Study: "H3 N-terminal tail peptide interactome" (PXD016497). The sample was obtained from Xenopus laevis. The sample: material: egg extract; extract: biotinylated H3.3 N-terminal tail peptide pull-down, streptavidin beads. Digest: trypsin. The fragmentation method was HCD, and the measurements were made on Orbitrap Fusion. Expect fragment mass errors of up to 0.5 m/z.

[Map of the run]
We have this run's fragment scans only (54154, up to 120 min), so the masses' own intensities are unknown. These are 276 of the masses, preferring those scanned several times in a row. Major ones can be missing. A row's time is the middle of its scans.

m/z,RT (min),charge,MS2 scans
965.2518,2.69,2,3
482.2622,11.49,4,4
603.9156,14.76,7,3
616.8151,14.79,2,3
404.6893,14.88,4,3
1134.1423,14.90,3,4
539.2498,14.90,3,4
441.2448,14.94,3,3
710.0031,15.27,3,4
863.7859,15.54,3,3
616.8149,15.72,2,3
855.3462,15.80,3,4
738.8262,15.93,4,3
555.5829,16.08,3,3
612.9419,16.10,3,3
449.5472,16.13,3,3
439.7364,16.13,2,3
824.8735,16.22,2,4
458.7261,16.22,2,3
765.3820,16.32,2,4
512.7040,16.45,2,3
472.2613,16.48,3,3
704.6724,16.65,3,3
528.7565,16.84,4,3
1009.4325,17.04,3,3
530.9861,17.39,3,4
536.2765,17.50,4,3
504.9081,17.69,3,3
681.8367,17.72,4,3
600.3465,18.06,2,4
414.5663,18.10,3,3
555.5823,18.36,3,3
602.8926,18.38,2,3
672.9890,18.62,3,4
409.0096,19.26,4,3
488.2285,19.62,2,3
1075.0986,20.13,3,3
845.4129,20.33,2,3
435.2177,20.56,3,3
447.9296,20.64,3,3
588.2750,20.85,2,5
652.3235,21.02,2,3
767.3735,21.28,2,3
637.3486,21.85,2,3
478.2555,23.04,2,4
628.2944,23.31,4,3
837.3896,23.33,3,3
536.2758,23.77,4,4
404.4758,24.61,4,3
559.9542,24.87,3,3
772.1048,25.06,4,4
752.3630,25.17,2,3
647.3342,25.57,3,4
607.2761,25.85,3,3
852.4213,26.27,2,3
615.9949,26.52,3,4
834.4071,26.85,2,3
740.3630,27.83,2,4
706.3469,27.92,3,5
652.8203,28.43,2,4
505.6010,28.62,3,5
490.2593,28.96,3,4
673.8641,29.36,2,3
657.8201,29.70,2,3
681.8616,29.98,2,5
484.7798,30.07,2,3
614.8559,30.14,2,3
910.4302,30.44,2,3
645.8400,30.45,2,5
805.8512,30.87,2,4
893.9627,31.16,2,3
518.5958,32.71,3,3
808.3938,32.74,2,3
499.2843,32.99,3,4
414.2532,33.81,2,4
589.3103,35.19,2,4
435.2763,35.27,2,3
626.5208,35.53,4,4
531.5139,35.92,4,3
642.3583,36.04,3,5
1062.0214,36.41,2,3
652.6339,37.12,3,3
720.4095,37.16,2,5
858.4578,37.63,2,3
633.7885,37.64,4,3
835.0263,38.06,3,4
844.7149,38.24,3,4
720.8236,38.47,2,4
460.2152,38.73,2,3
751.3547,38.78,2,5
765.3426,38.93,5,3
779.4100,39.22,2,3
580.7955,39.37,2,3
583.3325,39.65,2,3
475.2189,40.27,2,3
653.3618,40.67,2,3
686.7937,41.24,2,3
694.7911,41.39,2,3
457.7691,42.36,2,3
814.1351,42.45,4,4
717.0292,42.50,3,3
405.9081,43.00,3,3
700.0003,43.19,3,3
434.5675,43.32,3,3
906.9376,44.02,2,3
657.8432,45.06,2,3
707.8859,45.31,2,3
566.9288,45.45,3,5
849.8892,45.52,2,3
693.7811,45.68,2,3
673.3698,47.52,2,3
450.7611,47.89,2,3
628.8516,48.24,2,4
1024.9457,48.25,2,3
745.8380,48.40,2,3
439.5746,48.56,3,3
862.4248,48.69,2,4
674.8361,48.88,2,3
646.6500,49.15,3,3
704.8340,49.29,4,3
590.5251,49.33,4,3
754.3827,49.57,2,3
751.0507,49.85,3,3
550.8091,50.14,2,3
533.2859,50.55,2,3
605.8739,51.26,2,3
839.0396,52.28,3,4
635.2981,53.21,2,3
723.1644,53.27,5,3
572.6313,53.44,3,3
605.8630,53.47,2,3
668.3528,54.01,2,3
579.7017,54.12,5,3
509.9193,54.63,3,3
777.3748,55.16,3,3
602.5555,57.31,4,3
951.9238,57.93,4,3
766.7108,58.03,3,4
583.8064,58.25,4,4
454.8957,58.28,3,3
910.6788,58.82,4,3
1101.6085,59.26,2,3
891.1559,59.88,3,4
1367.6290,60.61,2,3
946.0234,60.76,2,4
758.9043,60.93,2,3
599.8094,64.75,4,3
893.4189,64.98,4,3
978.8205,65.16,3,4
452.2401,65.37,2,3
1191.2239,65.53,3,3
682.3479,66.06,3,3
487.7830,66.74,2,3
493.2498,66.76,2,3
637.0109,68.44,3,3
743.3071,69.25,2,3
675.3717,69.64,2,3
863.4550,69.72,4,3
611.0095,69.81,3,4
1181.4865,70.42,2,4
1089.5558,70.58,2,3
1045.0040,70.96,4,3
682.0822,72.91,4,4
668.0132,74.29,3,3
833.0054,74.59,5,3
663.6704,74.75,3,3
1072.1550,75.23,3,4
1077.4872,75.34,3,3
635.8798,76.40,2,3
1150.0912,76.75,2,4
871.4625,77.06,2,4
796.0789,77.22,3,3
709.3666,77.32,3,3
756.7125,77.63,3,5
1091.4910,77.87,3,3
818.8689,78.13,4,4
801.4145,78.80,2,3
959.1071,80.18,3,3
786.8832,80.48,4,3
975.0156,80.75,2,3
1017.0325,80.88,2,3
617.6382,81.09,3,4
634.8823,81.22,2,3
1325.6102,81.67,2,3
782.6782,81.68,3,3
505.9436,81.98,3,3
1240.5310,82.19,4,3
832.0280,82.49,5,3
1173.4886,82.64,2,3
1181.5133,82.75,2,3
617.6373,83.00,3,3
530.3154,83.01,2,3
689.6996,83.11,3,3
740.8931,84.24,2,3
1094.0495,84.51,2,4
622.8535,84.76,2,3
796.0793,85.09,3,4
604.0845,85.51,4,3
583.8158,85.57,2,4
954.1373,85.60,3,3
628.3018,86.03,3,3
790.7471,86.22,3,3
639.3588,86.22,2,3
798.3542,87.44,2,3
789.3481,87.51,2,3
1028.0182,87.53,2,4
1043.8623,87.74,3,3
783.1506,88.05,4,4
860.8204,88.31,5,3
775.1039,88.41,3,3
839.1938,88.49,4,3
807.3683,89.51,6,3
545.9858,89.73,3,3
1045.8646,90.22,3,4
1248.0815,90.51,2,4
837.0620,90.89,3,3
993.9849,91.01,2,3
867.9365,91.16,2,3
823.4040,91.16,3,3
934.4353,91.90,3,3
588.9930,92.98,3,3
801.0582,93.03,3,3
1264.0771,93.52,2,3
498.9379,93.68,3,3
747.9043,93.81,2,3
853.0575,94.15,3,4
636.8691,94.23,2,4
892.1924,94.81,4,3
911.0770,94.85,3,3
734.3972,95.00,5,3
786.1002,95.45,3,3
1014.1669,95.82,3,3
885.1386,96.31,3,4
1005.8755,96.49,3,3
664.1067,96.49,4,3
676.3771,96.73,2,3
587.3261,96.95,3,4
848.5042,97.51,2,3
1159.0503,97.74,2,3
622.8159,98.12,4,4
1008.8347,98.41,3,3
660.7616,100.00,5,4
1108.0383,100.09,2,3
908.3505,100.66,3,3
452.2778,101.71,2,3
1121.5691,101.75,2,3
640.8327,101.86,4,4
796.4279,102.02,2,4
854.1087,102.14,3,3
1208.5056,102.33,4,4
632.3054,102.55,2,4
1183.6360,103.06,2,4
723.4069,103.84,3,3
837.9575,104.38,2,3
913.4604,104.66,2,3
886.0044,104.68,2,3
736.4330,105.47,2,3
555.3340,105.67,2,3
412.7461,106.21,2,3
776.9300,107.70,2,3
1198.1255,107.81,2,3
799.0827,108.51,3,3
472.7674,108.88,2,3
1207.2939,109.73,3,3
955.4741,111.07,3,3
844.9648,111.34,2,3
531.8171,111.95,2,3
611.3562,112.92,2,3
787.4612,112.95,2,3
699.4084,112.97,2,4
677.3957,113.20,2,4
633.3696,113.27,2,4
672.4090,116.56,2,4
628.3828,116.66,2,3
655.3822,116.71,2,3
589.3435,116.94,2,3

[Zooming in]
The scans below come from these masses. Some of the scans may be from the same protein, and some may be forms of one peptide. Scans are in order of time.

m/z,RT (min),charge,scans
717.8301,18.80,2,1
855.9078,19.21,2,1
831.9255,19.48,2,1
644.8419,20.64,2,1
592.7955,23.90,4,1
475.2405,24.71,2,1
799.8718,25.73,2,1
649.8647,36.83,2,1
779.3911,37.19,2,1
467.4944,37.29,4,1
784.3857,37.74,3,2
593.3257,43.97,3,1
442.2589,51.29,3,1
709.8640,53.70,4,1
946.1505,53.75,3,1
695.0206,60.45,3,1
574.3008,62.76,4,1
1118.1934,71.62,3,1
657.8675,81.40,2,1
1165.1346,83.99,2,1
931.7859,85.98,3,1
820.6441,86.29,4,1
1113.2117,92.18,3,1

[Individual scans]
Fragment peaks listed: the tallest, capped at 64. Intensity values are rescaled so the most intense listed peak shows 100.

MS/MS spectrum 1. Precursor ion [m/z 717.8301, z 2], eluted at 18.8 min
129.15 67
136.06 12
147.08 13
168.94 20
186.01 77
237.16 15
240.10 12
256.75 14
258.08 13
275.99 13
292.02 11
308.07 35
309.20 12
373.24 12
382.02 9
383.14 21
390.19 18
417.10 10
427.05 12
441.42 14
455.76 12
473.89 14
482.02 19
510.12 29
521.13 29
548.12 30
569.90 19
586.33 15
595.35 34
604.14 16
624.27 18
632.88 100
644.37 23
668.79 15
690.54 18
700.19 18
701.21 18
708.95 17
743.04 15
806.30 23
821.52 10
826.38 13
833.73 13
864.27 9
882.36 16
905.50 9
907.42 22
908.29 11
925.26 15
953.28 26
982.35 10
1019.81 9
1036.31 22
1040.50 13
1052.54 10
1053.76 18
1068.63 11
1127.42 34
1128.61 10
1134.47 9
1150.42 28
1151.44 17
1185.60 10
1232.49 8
Peak labels: y1 at 147.08, y2 at 275.99, y3 at 390.19, y4 at 521.13, y7 at 806.30, y8 at 907.42, y9 at 1036.31, y10 at 1150.42, b2 at 186.01, y1-H2O at 129.15, y2-H2O at 258.08, y11-NH3 at 1232.49, b2-NH3 at 168.94, b4-NH3 at 382.02, b5-H2O at 510.12, parent-H2O^2 at 708.95, y8+i at 908.29, y10+i at 1151.44
Best hit: GQVNETGEVMNEK
Match confidence: high, 99%

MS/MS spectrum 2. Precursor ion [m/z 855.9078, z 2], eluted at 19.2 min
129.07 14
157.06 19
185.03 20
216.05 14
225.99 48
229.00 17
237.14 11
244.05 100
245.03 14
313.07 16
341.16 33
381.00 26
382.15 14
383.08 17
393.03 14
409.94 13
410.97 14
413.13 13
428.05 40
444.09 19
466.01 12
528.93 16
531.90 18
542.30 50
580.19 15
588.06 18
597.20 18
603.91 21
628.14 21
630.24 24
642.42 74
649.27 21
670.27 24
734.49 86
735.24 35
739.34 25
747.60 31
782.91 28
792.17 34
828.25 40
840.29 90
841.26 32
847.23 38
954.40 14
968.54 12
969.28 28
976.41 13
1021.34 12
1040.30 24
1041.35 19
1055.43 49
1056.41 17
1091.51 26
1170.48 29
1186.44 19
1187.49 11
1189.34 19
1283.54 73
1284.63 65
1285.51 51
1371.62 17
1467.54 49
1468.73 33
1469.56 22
Peak labels: y2 at 244.05, y5 at 542.30, y8 at 840.29, y11 at 1186.44, y12 at 1283.54, y12^2 at 642.42, b3 at 341.16, b4 at 428.05, b10 at 1055.43, y1-H2O at 129.07, b4-NH3 at 410.97, a2 at 216.05, a3 at 313.07, b2-H2O or y2-H2O at 225.99, y14^2 or b14^2 at 734.49, y9 or b9 at 968.54, y14 or b14 at 1467.54, parent-H2O^2 at 847.23, y8+i at 841.26, b10+i at 1056.41, y11+i at 1187.49, y12+i at 1284.63
Best hit: [+42.0106]-SNPSPM[+15.9949]AKPSNPSNPK
Match confidence: high, 99%

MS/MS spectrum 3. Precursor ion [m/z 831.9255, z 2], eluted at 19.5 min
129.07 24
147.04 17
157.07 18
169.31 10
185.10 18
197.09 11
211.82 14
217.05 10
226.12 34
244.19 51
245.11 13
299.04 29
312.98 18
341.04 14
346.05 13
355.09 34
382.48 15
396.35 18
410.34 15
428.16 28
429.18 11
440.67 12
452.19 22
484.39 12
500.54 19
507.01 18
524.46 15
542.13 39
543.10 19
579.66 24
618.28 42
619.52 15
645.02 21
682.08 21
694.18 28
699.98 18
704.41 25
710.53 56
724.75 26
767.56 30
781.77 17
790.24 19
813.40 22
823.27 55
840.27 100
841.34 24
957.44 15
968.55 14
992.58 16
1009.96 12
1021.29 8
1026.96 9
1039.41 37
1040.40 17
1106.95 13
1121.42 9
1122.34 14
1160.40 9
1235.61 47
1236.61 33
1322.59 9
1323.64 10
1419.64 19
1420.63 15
Peak labels: y1 at 147.04, y5 at 542.13, y8 at 840.27, y9 at 968.55, y10 at 1039.41, y12 at 1235.61, y12^2 at 618.28, y13 at 1322.59, y15^2 at 767.56, b3 at 341.04, b4 at 428.16, b11 at 1121.42, y1-H2O at 129.07, b5-H2O at 507.01, a3 at 312.98, y2-H2O or b2-H2O at 226.12, y2 or b2 at 244.19, y14^2 or b14^2 at 710.53, y14 or b14 at 1419.64, b4+i at 429.18, y8+i at 841.34, y10+i at 1040.40, y12+i at 1236.61, y13+i at 1323.64
Best hit: [+42.0106]-SNPSPVAKPSNPSNPK
Match confidence: high, 99%

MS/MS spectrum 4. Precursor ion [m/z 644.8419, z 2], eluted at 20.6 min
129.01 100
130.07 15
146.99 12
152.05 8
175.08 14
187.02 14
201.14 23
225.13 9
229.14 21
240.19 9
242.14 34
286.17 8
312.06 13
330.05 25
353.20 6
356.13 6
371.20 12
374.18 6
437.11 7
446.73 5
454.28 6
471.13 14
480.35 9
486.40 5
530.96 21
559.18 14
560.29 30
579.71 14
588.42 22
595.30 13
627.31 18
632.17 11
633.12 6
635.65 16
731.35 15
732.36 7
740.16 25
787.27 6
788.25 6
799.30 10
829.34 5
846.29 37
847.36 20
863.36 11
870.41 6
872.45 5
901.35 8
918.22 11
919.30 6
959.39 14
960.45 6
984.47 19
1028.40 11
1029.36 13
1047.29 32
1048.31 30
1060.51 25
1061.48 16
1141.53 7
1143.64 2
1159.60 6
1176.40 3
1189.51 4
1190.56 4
Peak labels: y1 at 175.08, y3 at 374.18, y5 at 632.17, y6 at 731.35, y7 at 846.29, y8 at 959.39, y8^2 at 480.35, y9 at 1060.51, y9^2 at 530.96, y10 at 1189.51, y10^2 at 595.30, b2 at 229.14, b3 at 330.05, y2-NH3 at 286.17, y3-H2O at 356.13, y4-NH3 at 486.40, y7-NH3 at 829.34, b3-H2O at 312.06, a2 at 201.14, parent-H2O^2 at 635.65, y6+i at 732.36, y7+i at 847.36, y8+i at 960.45, y9+i at 1061.48
Best hit: VETIDVEEAKR
Match confidence: high, 98%

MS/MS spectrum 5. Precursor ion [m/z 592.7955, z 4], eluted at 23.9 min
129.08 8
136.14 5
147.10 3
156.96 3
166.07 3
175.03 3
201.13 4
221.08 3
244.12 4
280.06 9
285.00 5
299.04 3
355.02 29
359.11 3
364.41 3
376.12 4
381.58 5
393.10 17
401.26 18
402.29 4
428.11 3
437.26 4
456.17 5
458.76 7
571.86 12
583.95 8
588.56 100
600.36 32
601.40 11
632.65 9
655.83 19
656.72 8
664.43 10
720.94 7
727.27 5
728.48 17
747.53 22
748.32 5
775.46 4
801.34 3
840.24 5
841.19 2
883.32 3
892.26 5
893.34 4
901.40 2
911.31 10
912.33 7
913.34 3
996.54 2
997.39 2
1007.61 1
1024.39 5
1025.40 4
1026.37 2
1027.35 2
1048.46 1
Peak labels: y1 at 175.03, y3 at 359.11, y7 at 801.34, y7^2 at 401.26, y8^2 at 458.76, y10^2 at 571.86, y11^2 at 600.36, y12^2 at 664.43, y13^2 at 720.94, y17^3 at 632.65, y20^3 at 728.48, y2-H2O at 244.12, b5-NH3 at 456.17, b9-NH3 at 911.31, y21^3 or y14-H2O^2 at 747.53, parent-H2O^4 at 588.56, b9-NH3+i at 912.33
Best hit: QGGTEDRLAIQGPEDNTARPSR
Match confidence: high, 99%

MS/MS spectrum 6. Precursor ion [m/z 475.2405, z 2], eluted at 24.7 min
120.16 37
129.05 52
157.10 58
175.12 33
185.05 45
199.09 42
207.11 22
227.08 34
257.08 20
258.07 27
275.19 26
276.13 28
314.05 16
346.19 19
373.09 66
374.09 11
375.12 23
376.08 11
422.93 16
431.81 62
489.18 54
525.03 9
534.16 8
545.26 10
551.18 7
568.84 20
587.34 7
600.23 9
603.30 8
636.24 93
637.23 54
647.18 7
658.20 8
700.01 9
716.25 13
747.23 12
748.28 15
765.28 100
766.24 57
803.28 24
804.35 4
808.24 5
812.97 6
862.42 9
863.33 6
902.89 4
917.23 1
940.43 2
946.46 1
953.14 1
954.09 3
Peak labels: y1 at 175.12, y2 at 276.13, y3 at 375.12, y4 at 489.18, y5 at 636.24, y6 at 765.28, y7 at 862.42, y7^2 at 431.81, b2 at 185.05, b3 at 314.05, y2-H2O at 258.07, y6-NH3 at 748.28, a2 or y1-H2O at 157.10, y6-H2O or a7 at 747.23, Imm-F at 120.16, y6+i at 766.24, y7+i at 863.33
Best hit: SPEFNVTR
Match confidence: high, 99%

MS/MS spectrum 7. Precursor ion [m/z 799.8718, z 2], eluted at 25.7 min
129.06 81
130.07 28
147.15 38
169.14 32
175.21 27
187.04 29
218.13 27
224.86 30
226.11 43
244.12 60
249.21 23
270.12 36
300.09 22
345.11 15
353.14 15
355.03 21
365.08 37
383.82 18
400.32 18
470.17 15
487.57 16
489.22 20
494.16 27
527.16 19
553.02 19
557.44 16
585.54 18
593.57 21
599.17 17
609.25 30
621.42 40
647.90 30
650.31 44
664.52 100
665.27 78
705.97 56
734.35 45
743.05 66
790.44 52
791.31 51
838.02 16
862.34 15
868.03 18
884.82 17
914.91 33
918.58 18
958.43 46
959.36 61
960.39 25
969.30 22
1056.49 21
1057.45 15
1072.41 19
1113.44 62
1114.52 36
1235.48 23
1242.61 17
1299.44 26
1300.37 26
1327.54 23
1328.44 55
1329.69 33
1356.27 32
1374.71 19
Peak labels: y1 at 147.15, y2 at 218.13, y3 at 365.08, y4 at 494.16, y5 at 609.25, y8 at 969.30, y9 at 1056.49, y10 at 1113.44, y10^2 at 557.44, y11 at 1242.61, y12 at 1299.44, y12^2 at 650.31, b3 at 300.09, b9 at 862.34, y1-H2O at 129.06, parent-H2O^2 at 790.44, y9+i at 1057.45, y10+i at 1114.52, y12+i at 1300.37
Best hit: LGEGEGSMTKDEFAK
Match confidence: high, 99%

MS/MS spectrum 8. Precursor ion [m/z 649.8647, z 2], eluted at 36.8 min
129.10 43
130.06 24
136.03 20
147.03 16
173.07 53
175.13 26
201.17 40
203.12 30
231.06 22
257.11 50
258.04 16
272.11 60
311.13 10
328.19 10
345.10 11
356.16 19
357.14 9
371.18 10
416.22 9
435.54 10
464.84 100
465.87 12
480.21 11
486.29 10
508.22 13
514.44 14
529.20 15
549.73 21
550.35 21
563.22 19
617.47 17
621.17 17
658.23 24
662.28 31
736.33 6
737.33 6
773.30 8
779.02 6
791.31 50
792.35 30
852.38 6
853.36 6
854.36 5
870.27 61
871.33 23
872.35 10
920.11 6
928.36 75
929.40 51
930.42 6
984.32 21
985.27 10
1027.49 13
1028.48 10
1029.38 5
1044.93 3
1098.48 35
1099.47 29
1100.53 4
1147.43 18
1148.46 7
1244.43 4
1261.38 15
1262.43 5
Peak labels: y1 at 175.13, y3 at 416.22, y4 at 563.22, y5 at 662.28, y6 at 791.31, y7 at 928.36, y7^2 at 464.84, y8 at 1027.49, y8^2 at 514.44, y9 at 1098.48, y9^2 at 549.73, b2 at 201.17, b3 at 272.11, b4 at 371.18, b5 at 508.22, b7 at 736.33, y6-H2O at 773.30, a2 at 173.07, a5 at 480.21, y6+i at 792.35, y7+i at 929.40, y8+i at 1028.48, y9+i at 1099.47
Best hit: TVAVHEVFLQR
Match confidence: high, 99%

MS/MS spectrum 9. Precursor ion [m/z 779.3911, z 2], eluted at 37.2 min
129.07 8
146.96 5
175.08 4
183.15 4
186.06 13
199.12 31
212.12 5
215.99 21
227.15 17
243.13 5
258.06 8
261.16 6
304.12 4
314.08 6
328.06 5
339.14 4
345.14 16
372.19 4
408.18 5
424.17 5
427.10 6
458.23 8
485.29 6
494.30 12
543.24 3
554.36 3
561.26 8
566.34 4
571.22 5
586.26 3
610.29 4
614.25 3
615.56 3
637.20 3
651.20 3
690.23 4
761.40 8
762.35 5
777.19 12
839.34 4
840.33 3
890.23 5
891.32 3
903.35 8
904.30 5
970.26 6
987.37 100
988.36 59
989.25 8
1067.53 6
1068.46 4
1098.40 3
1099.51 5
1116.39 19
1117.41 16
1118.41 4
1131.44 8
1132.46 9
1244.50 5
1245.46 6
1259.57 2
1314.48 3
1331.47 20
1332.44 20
Peak labels: y1 at 175.08, y2 at 304.12, y4 at 561.26, y5 at 690.23, y6 at 777.19, y7 at 890.23, y8 at 987.37, y8^2 at 494.30, y9 at 1116.39, y10 at 1244.50, y11 at 1331.47, b2 at 227.15, b3 at 314.08, b5 at 571.22, y8-NH3 at 970.26, y9-H2O at 1098.40, y11-NH3 at 1314.48, b4-H2O at 424.17, b6-NH3 at 651.20, a2 at 199.12, y7+i at 891.32, y8+i at 988.36, y9+i at 1117.41, y11+i at 1332.44
Best hit: LLSQEPLSEQEER
Match confidence: high, 99%

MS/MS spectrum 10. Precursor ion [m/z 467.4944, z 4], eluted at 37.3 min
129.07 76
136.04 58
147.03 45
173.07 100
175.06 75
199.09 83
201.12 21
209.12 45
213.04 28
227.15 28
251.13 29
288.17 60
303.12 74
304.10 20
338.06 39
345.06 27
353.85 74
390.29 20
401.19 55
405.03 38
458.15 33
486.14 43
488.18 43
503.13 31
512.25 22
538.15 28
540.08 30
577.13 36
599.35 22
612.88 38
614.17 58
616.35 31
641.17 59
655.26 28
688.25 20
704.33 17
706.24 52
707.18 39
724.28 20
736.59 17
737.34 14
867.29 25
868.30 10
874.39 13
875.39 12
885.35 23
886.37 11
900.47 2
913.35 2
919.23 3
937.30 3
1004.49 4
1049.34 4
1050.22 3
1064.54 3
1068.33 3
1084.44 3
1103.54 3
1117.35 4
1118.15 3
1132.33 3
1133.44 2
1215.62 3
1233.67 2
Peak labels: y1 at 175.06, y2 at 288.17, y3 at 401.19, y3^2 at 201.12, y6 at 704.33, y8 at 874.39, b2 at 209.12, b3 at 338.06, b5 at 538.15, b10 at 1064.54, y4-H2O at 512.25, y11-NH3 at 1215.62, b9-H2O^2 at 488.18, y5-H2O or y16^3 at 599.35
Best hit: AHELSPDDKAVSSEILR
Match confidence: high, 99%

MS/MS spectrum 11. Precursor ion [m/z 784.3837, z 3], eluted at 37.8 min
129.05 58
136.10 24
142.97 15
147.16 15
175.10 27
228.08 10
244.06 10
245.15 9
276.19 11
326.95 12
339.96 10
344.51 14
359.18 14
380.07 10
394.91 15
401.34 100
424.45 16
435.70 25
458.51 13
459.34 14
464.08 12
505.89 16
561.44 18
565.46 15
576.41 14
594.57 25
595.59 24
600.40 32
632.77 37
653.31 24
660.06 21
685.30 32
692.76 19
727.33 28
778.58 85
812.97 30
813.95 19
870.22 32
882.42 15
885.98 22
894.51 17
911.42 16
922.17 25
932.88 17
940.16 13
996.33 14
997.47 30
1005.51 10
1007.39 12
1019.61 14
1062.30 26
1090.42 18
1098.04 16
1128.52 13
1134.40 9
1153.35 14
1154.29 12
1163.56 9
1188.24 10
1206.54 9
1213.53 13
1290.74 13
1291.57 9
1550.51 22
Against scan 5, this peptide measures about 17.02 Da lighter. Recurring here: that scan's y1, y3, y7^2, y11^2 and y17^3.
Peak labels: y1 at 175.10, y3 at 359.18, y7^2 at 401.34, y11^2 at 600.40, y15^2 at 812.97, y16^3 at 594.57, y17^3 at 632.77, b4 at 326.95, b7 at 727.33, b9 at 911.42, b15 at 1550.51, b19^2 at 997.47, y2-H2O at 244.06, b10-NH3 at 1007.39, parent-H2O^3 at 778.58
Best hit: [-17.0265]-QGGTEDRLAIQGPEDNTARPSR
Match confidence: fairly high, 90%

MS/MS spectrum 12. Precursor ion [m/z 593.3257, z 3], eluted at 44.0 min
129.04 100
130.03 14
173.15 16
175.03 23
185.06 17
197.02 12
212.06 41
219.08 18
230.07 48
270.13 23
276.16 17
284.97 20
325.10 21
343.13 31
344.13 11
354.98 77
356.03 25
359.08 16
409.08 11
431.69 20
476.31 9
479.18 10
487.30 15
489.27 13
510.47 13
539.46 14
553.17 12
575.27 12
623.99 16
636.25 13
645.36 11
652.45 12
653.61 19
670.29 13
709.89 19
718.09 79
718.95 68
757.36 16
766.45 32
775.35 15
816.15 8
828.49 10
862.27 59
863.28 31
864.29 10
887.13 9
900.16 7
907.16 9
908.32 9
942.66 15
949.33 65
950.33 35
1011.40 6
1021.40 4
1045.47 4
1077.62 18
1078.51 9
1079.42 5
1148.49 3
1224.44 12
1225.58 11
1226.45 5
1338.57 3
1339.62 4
Against scan 6, the neutral mass is about 828.49 Da heavier. Recurring here: scan 6's y1, y2, y4, y5, y7 and y7^2.
Peak labels: y1 at 175.03, y2 at 276.16, y4 at 489.27, y5 at 636.25, y7 at 862.27, y7^2 at 431.69, y8 at 949.33, y9 at 1077.62, y9^2 at 539.46, y10 at 1224.44, y10^3 at 409.08, y11 at 1338.57, y11^2 at 670.29, y12^2 at 718.09, y12^3 at 479.18, y13^2 at 775.35, b2 at 230.07, b3 at 343.13, b11^2 at 645.36, b2-H2O at 212.06, b3-H2O at 325.10, y7+i at 863.28, y8+i at 950.33, y9+i at 1078.51, y10+i at 1225.58
Best hit: TKLPNFKSPEFNVTR
Match confidence: high, 99%

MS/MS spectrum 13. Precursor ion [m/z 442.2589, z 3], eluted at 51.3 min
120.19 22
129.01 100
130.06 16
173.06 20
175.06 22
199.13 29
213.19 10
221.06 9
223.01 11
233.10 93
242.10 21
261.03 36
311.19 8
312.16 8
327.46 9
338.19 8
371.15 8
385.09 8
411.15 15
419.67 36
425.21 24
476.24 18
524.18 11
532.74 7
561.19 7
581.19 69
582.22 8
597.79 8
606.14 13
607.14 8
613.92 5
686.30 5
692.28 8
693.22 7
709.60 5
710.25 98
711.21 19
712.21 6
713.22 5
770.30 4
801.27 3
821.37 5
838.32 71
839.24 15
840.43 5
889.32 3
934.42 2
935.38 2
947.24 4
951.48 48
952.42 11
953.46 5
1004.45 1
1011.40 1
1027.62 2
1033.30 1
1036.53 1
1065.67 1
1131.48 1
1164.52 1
Peak labels: y1 at 175.06, y2 at 338.19, y3 at 425.21, y3^2 at 213.19, y4 at 524.18, y5 at 581.19, y6 at 710.25, y7 at 838.32, y7^2 at 419.67, y8 at 951.48, y8^2 at 476.24, y9^2 at 532.74, y10^2 at 606.14, b2 at 261.03, b7 at 801.27, y6-H2O at 692.28, y7-NH3 at 821.37, y8-NH3 at 934.42, a2 at 233.10, y7-NH3^2 or y7-H2O^2 at 411.15, y10-NH3^2 or y10-H2O^2 at 597.79, Imm-F at 120.19, y5+i at 582.22, y6+i at 711.21, y7+i at 839.24, y8+i at 952.42
Best hit: LFILKEGVSYR
Match confidence: high, 99%

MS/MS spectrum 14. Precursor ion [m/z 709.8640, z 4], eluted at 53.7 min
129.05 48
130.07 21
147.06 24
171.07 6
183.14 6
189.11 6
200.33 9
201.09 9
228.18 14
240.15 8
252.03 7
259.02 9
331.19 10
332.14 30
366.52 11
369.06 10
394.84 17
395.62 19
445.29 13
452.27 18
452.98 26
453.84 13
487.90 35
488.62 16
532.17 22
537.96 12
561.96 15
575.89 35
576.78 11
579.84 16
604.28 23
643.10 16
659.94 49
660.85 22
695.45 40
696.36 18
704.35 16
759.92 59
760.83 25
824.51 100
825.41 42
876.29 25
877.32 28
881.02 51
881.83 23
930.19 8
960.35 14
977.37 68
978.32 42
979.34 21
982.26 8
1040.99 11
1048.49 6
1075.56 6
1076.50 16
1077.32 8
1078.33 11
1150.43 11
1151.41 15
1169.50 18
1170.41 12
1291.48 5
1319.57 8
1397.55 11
Peak labels: y1 at 147.06, y3 at 332.14, y5 at 532.17, y8 at 876.29, y9 at 977.37, y10 at 1076.50, b10 at 1150.43, b10^2 at 575.89, b13^2 at 695.45, b15^2 at 824.51, b16^2 at 881.02, b17^2 at 930.19, y1-H2O at 129.05, y9-NH3 at 960.35, b4^2 or b2 at 228.18, y4 or b8-H2O^2 at 445.29, b12^2 or y12^2 at 659.94, y14^2 or b14^2 at 759.92, y9+i at 978.32
Best hit: VKQVDLHSDQPAAEELVTSEQSLGQK
Match confidence: high, 99%

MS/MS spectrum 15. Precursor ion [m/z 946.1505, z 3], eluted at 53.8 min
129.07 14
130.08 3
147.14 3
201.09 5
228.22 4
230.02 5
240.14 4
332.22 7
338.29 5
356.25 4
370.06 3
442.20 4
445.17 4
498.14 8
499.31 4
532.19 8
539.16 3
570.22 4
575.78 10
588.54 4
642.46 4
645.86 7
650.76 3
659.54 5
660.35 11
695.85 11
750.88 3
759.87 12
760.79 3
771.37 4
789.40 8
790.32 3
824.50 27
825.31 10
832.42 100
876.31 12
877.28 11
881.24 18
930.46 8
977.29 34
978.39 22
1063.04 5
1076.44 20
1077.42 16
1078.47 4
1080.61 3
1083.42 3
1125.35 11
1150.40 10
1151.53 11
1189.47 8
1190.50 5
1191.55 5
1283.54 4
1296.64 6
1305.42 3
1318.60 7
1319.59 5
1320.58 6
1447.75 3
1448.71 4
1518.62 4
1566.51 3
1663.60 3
The same neutral mass as scan 14, in a different charge state and at about the same time. Recurring here: scan 14's b16^2, b17^2, y1, y3, y5, y8, y9 and y10.
Peak labels: y1 at 147.14, y3 at 332.22, y4 at 445.17, y5 at 532.19, y6 at 660.35, y7 at 789.40, y8 at 876.31, y9 at 977.29, y10 at 1076.44, y11 at 1189.47, y13 at 1447.75, y22^2 at 1191.55, b3 at 356.25, b5 at 570.22, b10 at 1150.40, b10^2 at 575.78, b13^2 at 695.85, b15^2 at 824.50, b16^2 at 881.24, b17^2 at 930.46, y1-H2O at 129.07, y7-H2O at 771.37, y14^2 or b14^2 at 759.87, y21-H2O^2 or y21-NH3^2 at 1125.35, y7+i at 790.32, y9+i at 978.39, y11+i at 1190.50
Best hit: VKQVDLHSDQPAAEELVTSEQSLGQK
Match confidence: high, 99%

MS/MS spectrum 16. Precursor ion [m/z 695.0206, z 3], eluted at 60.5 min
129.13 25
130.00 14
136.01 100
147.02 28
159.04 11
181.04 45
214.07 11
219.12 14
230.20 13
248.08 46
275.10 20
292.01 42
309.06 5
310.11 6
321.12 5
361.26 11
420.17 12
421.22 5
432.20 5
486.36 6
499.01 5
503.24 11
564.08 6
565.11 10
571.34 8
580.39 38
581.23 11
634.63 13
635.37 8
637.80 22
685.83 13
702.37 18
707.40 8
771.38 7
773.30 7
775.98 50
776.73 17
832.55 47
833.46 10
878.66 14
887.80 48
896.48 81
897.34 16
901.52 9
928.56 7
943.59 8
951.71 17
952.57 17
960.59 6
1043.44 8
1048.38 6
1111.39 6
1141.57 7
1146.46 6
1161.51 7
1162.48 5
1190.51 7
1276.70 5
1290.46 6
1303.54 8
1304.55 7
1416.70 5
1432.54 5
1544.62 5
Peak labels: y1 at 147.02, y2 at 248.08, y3 at 361.26, y3^2 at 181.04, y4 at 432.20, y5 at 503.24, y11^2 at 580.39, y12^2 at 637.80, y13^2 at 702.37, y14^2 at 775.98, y15^2 at 832.55, y16^2 at 896.48, b2 at 292.01, b3 at 420.17, y1-H2O at 129.13, y5-NH3 at 486.36, y11-H2O at 1141.57, y11-H2O^2 at 571.34, y17-H2O^2 at 951.71, b2-NH3 at 275.10, Imm-Y at 136.01, b3+i at 421.22
Best hit: YQQLFEDLRGQSDAAITK
Match confidence: high, 99%

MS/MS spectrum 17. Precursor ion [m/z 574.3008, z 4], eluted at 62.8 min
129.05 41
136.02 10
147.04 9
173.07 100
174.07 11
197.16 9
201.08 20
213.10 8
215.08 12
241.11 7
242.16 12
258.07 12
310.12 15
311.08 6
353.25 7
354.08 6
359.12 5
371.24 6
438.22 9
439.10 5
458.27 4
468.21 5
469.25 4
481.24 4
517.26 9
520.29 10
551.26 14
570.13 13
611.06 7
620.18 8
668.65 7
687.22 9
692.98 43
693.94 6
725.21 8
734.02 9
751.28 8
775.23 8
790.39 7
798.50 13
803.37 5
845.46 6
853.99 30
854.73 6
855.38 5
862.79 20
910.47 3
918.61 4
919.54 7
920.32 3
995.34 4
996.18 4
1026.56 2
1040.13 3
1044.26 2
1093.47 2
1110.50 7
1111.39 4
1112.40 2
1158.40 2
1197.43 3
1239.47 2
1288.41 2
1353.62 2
Peak labels: y1 at 147.04, y2 at 310.12, y3 at 438.22, y4 at 551.26, y9 at 1110.50, y11 at 1353.62, y12^2 at 734.02, y13^2 at 798.50, y14^2 at 862.79, b2 at 201.08, b4 at 458.27, y1-H2O at 129.05, a2 at 173.07, y17-H2O^3 or y17-NH3^3 at 692.98, parent-H2O^4 at 570.13, Imm-Y at 136.02, y9+i at 1111.39
Best hit: SLQEIQELDKDDESLIKYK
Match confidence: high, 99%

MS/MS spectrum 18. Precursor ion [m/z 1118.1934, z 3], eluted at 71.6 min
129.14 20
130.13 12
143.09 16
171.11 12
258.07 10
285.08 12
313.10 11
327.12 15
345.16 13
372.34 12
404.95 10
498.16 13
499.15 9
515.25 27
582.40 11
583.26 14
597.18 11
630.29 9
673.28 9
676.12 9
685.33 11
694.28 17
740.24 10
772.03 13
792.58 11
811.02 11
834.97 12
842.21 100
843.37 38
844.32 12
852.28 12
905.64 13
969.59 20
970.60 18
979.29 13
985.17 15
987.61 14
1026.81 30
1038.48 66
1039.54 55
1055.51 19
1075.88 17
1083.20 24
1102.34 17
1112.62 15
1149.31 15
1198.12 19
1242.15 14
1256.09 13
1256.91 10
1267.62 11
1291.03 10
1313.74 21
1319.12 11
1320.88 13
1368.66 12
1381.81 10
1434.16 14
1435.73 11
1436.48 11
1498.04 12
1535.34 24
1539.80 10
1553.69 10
Peak labels: y3 at 345.16, y5 at 515.25, y5^2 at 258.07, y6 at 630.29, y8 at 842.21, y10 at 1038.48, y17^2 at 905.64, y19^2 at 1026.81, y20^2 at 1083.20, y26^2 at 1434.16, b2 at 171.11, b3 at 285.08, y3-H2O at 327.12, y5-NH3 at 498.16, b6-NH3 at 583.26, a2 or b3^2 at 143.09, b23^2 or y23^2 at 1256.09, y10+i at 1039.54
Best hit: GLNSNNQDDDDLLEEKGEAEQPVPDDGIVVK
Match confidence: high, 99%

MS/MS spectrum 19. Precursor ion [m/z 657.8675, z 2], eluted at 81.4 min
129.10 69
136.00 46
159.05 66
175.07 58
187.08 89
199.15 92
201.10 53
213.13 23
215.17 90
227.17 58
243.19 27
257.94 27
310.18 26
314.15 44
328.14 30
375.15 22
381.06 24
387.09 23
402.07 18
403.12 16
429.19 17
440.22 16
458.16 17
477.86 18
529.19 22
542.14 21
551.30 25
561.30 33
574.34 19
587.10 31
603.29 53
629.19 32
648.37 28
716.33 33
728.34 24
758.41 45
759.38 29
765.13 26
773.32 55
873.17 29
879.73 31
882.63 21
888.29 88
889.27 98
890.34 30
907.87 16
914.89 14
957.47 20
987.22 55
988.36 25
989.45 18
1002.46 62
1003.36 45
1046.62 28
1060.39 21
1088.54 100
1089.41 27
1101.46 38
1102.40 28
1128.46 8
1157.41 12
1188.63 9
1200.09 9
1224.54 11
Peak labels: y1 at 175.07, y3 at 375.15, y5 at 603.29, y6 at 716.33, y7 at 773.32, y7^2 at 387.09, y8 at 888.29, y10 at 1088.54, b2 at 227.17, b3 at 328.14, b5 at 542.14, b3-H2O at 310.18, a2 at 199.15, y10+i at 1089.41
Best hit: ILTVDGIIDEAR
Match confidence: high, 99%

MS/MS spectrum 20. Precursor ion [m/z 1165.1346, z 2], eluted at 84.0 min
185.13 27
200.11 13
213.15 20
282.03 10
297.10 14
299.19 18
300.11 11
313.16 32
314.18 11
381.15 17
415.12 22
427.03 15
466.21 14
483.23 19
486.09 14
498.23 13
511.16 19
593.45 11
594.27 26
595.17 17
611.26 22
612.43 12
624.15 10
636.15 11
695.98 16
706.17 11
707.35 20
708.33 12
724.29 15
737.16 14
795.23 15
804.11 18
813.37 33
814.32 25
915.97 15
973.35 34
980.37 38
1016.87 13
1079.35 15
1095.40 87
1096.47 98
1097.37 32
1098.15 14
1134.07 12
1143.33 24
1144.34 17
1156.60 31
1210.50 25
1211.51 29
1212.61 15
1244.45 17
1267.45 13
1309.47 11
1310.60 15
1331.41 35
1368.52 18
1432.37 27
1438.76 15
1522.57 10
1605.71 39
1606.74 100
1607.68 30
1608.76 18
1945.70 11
Peak labels: y7 at 813.37, y10 at 1095.40, y11 at 1210.50, y12 at 1309.47, y15 at 1605.71, b2 at 200.11, b3 at 313.16, b5 at 483.23, b6 at 611.26, b7 at 724.29, y4-NH3 at 486.09, b5-NH3 at 466.21, b6-NH3 at 594.27, b7-NH3 at 707.35, b7-NH3+i at 708.33
Best hit: QALLGQLPAQVDPNAPNVQVTR
Match confidence: fairly high, 90%

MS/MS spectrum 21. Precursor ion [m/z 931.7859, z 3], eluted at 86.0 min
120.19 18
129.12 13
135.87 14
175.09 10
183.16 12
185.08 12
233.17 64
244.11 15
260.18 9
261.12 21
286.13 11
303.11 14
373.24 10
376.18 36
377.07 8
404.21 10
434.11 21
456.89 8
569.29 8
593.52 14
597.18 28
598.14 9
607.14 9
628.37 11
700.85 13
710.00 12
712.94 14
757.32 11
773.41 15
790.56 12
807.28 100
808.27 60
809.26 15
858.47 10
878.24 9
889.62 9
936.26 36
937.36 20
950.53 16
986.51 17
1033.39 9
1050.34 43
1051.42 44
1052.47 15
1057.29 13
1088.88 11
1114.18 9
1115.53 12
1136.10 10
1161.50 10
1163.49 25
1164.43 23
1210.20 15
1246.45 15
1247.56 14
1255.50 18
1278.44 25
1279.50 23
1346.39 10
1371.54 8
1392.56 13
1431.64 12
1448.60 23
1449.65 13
Peak labels: y1 at 175.09, y2 at 303.11, y3 at 434.11, y4 at 597.18, y6 at 807.28, y6^2 at 404.21, y7 at 936.26, y8 at 1050.34, y9 at 1163.49, y10 at 1278.44, y12 at 1448.60, y20^2 at 1161.50, b2 at 261.12, b3 at 376.18, b11 at 1246.45, y12-NH3 at 1431.64, a2 at 233.17, y8-NH3 or b19-H2O^2 at 1033.39, Imm-Y at 135.87, b3+i at 377.07, y4+i at 598.14, y6+i at 808.27, y7+i at 937.36, y9+i at 1164.43, b11+i at 1247.56, y10+i at 1279.50, y12+i at 1449.65
Best hit: FIDPSAKEEDNVGLDLNEPIYMQR
Match confidence: high, 99%

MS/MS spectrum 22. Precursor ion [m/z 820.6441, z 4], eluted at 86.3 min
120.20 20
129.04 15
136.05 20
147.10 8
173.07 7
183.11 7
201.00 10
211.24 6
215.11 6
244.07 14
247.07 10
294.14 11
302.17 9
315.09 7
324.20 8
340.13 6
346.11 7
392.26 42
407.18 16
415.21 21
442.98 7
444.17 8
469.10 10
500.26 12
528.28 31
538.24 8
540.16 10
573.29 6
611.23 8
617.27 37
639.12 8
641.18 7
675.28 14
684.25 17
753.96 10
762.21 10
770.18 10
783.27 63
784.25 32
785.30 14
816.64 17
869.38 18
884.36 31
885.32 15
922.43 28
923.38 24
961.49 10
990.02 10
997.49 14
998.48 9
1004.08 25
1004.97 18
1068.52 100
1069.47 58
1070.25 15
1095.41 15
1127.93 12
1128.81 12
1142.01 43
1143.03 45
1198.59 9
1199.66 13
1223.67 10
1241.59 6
Peak labels: y1 at 147.10, y2 at 244.07, y3 at 315.09, y4 at 444.17, y5 at 573.29, y7 at 783.27, y7^2 at 392.26, y8 at 884.36, y8^2 at 442.98, y9 at 997.49, b2 at 215.11, b4 at 415.21, b6 at 639.12, b7 at 770.18, b8 at 869.38, b12^2 at 617.27, b17^2 at 922.43, b18^2 at 1004.08, b19^2 at 1068.52, b20^2 at 1142.01, b21^2 at 1198.59, y1-H2O at 129.04, a6 at 611.23, Imm-F at 120.20, Imm-Y at 136.05, y7+i at 784.25, y8+i at 885.32, y9+i at 998.48
Best hit: VDAESHMVGSYGPRVEEYEFLTPLEEAPK
Match confidence: high, 99%

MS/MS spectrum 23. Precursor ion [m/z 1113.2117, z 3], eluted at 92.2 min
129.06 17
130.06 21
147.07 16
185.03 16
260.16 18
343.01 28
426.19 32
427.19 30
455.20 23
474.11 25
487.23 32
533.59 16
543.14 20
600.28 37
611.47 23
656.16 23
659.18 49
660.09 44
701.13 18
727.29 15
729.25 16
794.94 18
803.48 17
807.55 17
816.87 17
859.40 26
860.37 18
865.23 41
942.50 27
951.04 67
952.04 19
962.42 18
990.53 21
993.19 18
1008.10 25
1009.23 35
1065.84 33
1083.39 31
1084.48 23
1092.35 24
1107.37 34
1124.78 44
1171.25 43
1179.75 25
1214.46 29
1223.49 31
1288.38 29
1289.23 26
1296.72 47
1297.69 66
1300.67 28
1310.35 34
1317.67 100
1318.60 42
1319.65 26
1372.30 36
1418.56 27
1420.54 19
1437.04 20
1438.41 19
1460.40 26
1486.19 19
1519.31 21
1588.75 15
Peak labels: y1 at 147.07, y2 at 260.16, y4 at 487.23, y5 at 600.28, y9 at 1083.39, y11 at 1317.67, y12 at 1418.56, y14 at 1588.75, y14^2 at 794.94, y17^2 at 951.04, y18^2 at 1008.10, y19^2 at 1065.84, y22^2 at 1179.75, y23^2 at 1223.49, y24^2 at 1296.72, b5 at 474.11, y1-H2O at 129.06, y1-NH3 at 130.06, y11-NH3 at 1300.67, b6-H2O at 543.14, b11-H2O at 962.42, parent-H2O^3 at 1107.37, y9+i at 1084.48, y11+i at 1318.60
Best hit: MGIGDSGGAFSGGNDNPTNGLTPHQNQILNLIK
Match confidence: fairly high, 90%

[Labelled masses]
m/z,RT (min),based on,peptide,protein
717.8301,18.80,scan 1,GQVNETGEVMNEK,atr
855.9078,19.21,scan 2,[+42.0106]-SNPSPM[+15.9949]AKPSNPSNPK,ppid.S
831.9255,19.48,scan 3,[+42.0106]-SNPSPVAKPSNPSNPK,a variant or close relative of ppid.S
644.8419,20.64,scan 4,VETIDVEEAKR,mcm4-b (or a close relative)
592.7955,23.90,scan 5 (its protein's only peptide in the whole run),QGGTEDRLAIQGPEDNTARPSR,mlf2.L (rests on one peptide)
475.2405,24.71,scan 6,SPEFNVTR,snx5.S
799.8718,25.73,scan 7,LGEGEGSMTKDEFAK,snx5.S
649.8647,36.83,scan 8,TVAVHEVFLQR,snx5.S
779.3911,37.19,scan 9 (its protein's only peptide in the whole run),LLSQEPLSEQEER,ctu1 (rests on one peptide)
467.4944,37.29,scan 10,AHELSPDDKAVSSEILR,ppid.S
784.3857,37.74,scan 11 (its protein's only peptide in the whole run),[-17.0265]-QGGTEDRLAIQGPEDNTARPSR,mlf2.L (rests on one peptide)
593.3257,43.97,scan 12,TKLPNFKSPEFNVTR,snx5.S
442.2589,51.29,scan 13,LFILKEGVSYR,arhgdig.L
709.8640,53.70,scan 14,VKQVDLHSDQPAAEELVTSEQSLGQK,mcm4-b (or a close relative)
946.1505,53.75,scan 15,VKQVDLHSDQPAAEELVTSEQSLGQK,mcm4-b (or a close relative)
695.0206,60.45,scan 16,YQQLFEDLRGQSDAAITK,mcm4-b (or a close relative)
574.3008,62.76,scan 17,SLQEIQELDKDDESLIKYK,arhgdig.L
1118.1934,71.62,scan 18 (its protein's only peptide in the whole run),GLNSNNQDDDDLLEEKGEAEQPVPDDGIVVK,arhgef16.L (rests on one peptide)
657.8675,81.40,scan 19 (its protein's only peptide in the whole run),ILTVDGIIDEAR,mrps21.S (rests on one peptide)
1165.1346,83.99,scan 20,QALLGQLPAQVDPNAPNVQVTR,arhgdig.L
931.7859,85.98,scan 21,FIDPSAKEEDNVGLDLNEPIYMQR,mcm4-b
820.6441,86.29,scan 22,VDAESHMVGSYGPRVEEYEFLTPLEEAPK,arhgdig.L
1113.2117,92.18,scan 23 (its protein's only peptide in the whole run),MGIGDSGGAFSGGNDNPTNGLTPHQNQILNLIK,rpa2-b (rests on one peptide)

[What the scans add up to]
- Scans 2, 3 and 10: 3 peptides of Peptidyl-prolyl cis-trans isomerase D (ppid.S, Q641F7) or of its close relatives.
- Scans 4, 14, 15, 16 and 21: 4 peptides of DNA replication licensing factor mcm4-B (mcm4-b, P30664). These scans cover residues 124-149, 173-196, 753-763 and 820-837 of its 863 residues. 3 of the peptides could also come from a close relative.
- Scans 6, 7, 8 and 12: 4 peptides of Sorting nexin (snx5.S, A0A1L8G1U3). These scans cover residues 67-81, 123-137 and 153-163 of its 418 residues.
- Scans 13, 17, 20 and 22: 4 peptides of Rho GDP dissociation inhibitor (GDI) gamma L homeolog isoform X1 (arhgdig.L, A0A8J0TTL3). These scans cover residues 62-102, 129-139 and 167-195 of its 232 residues.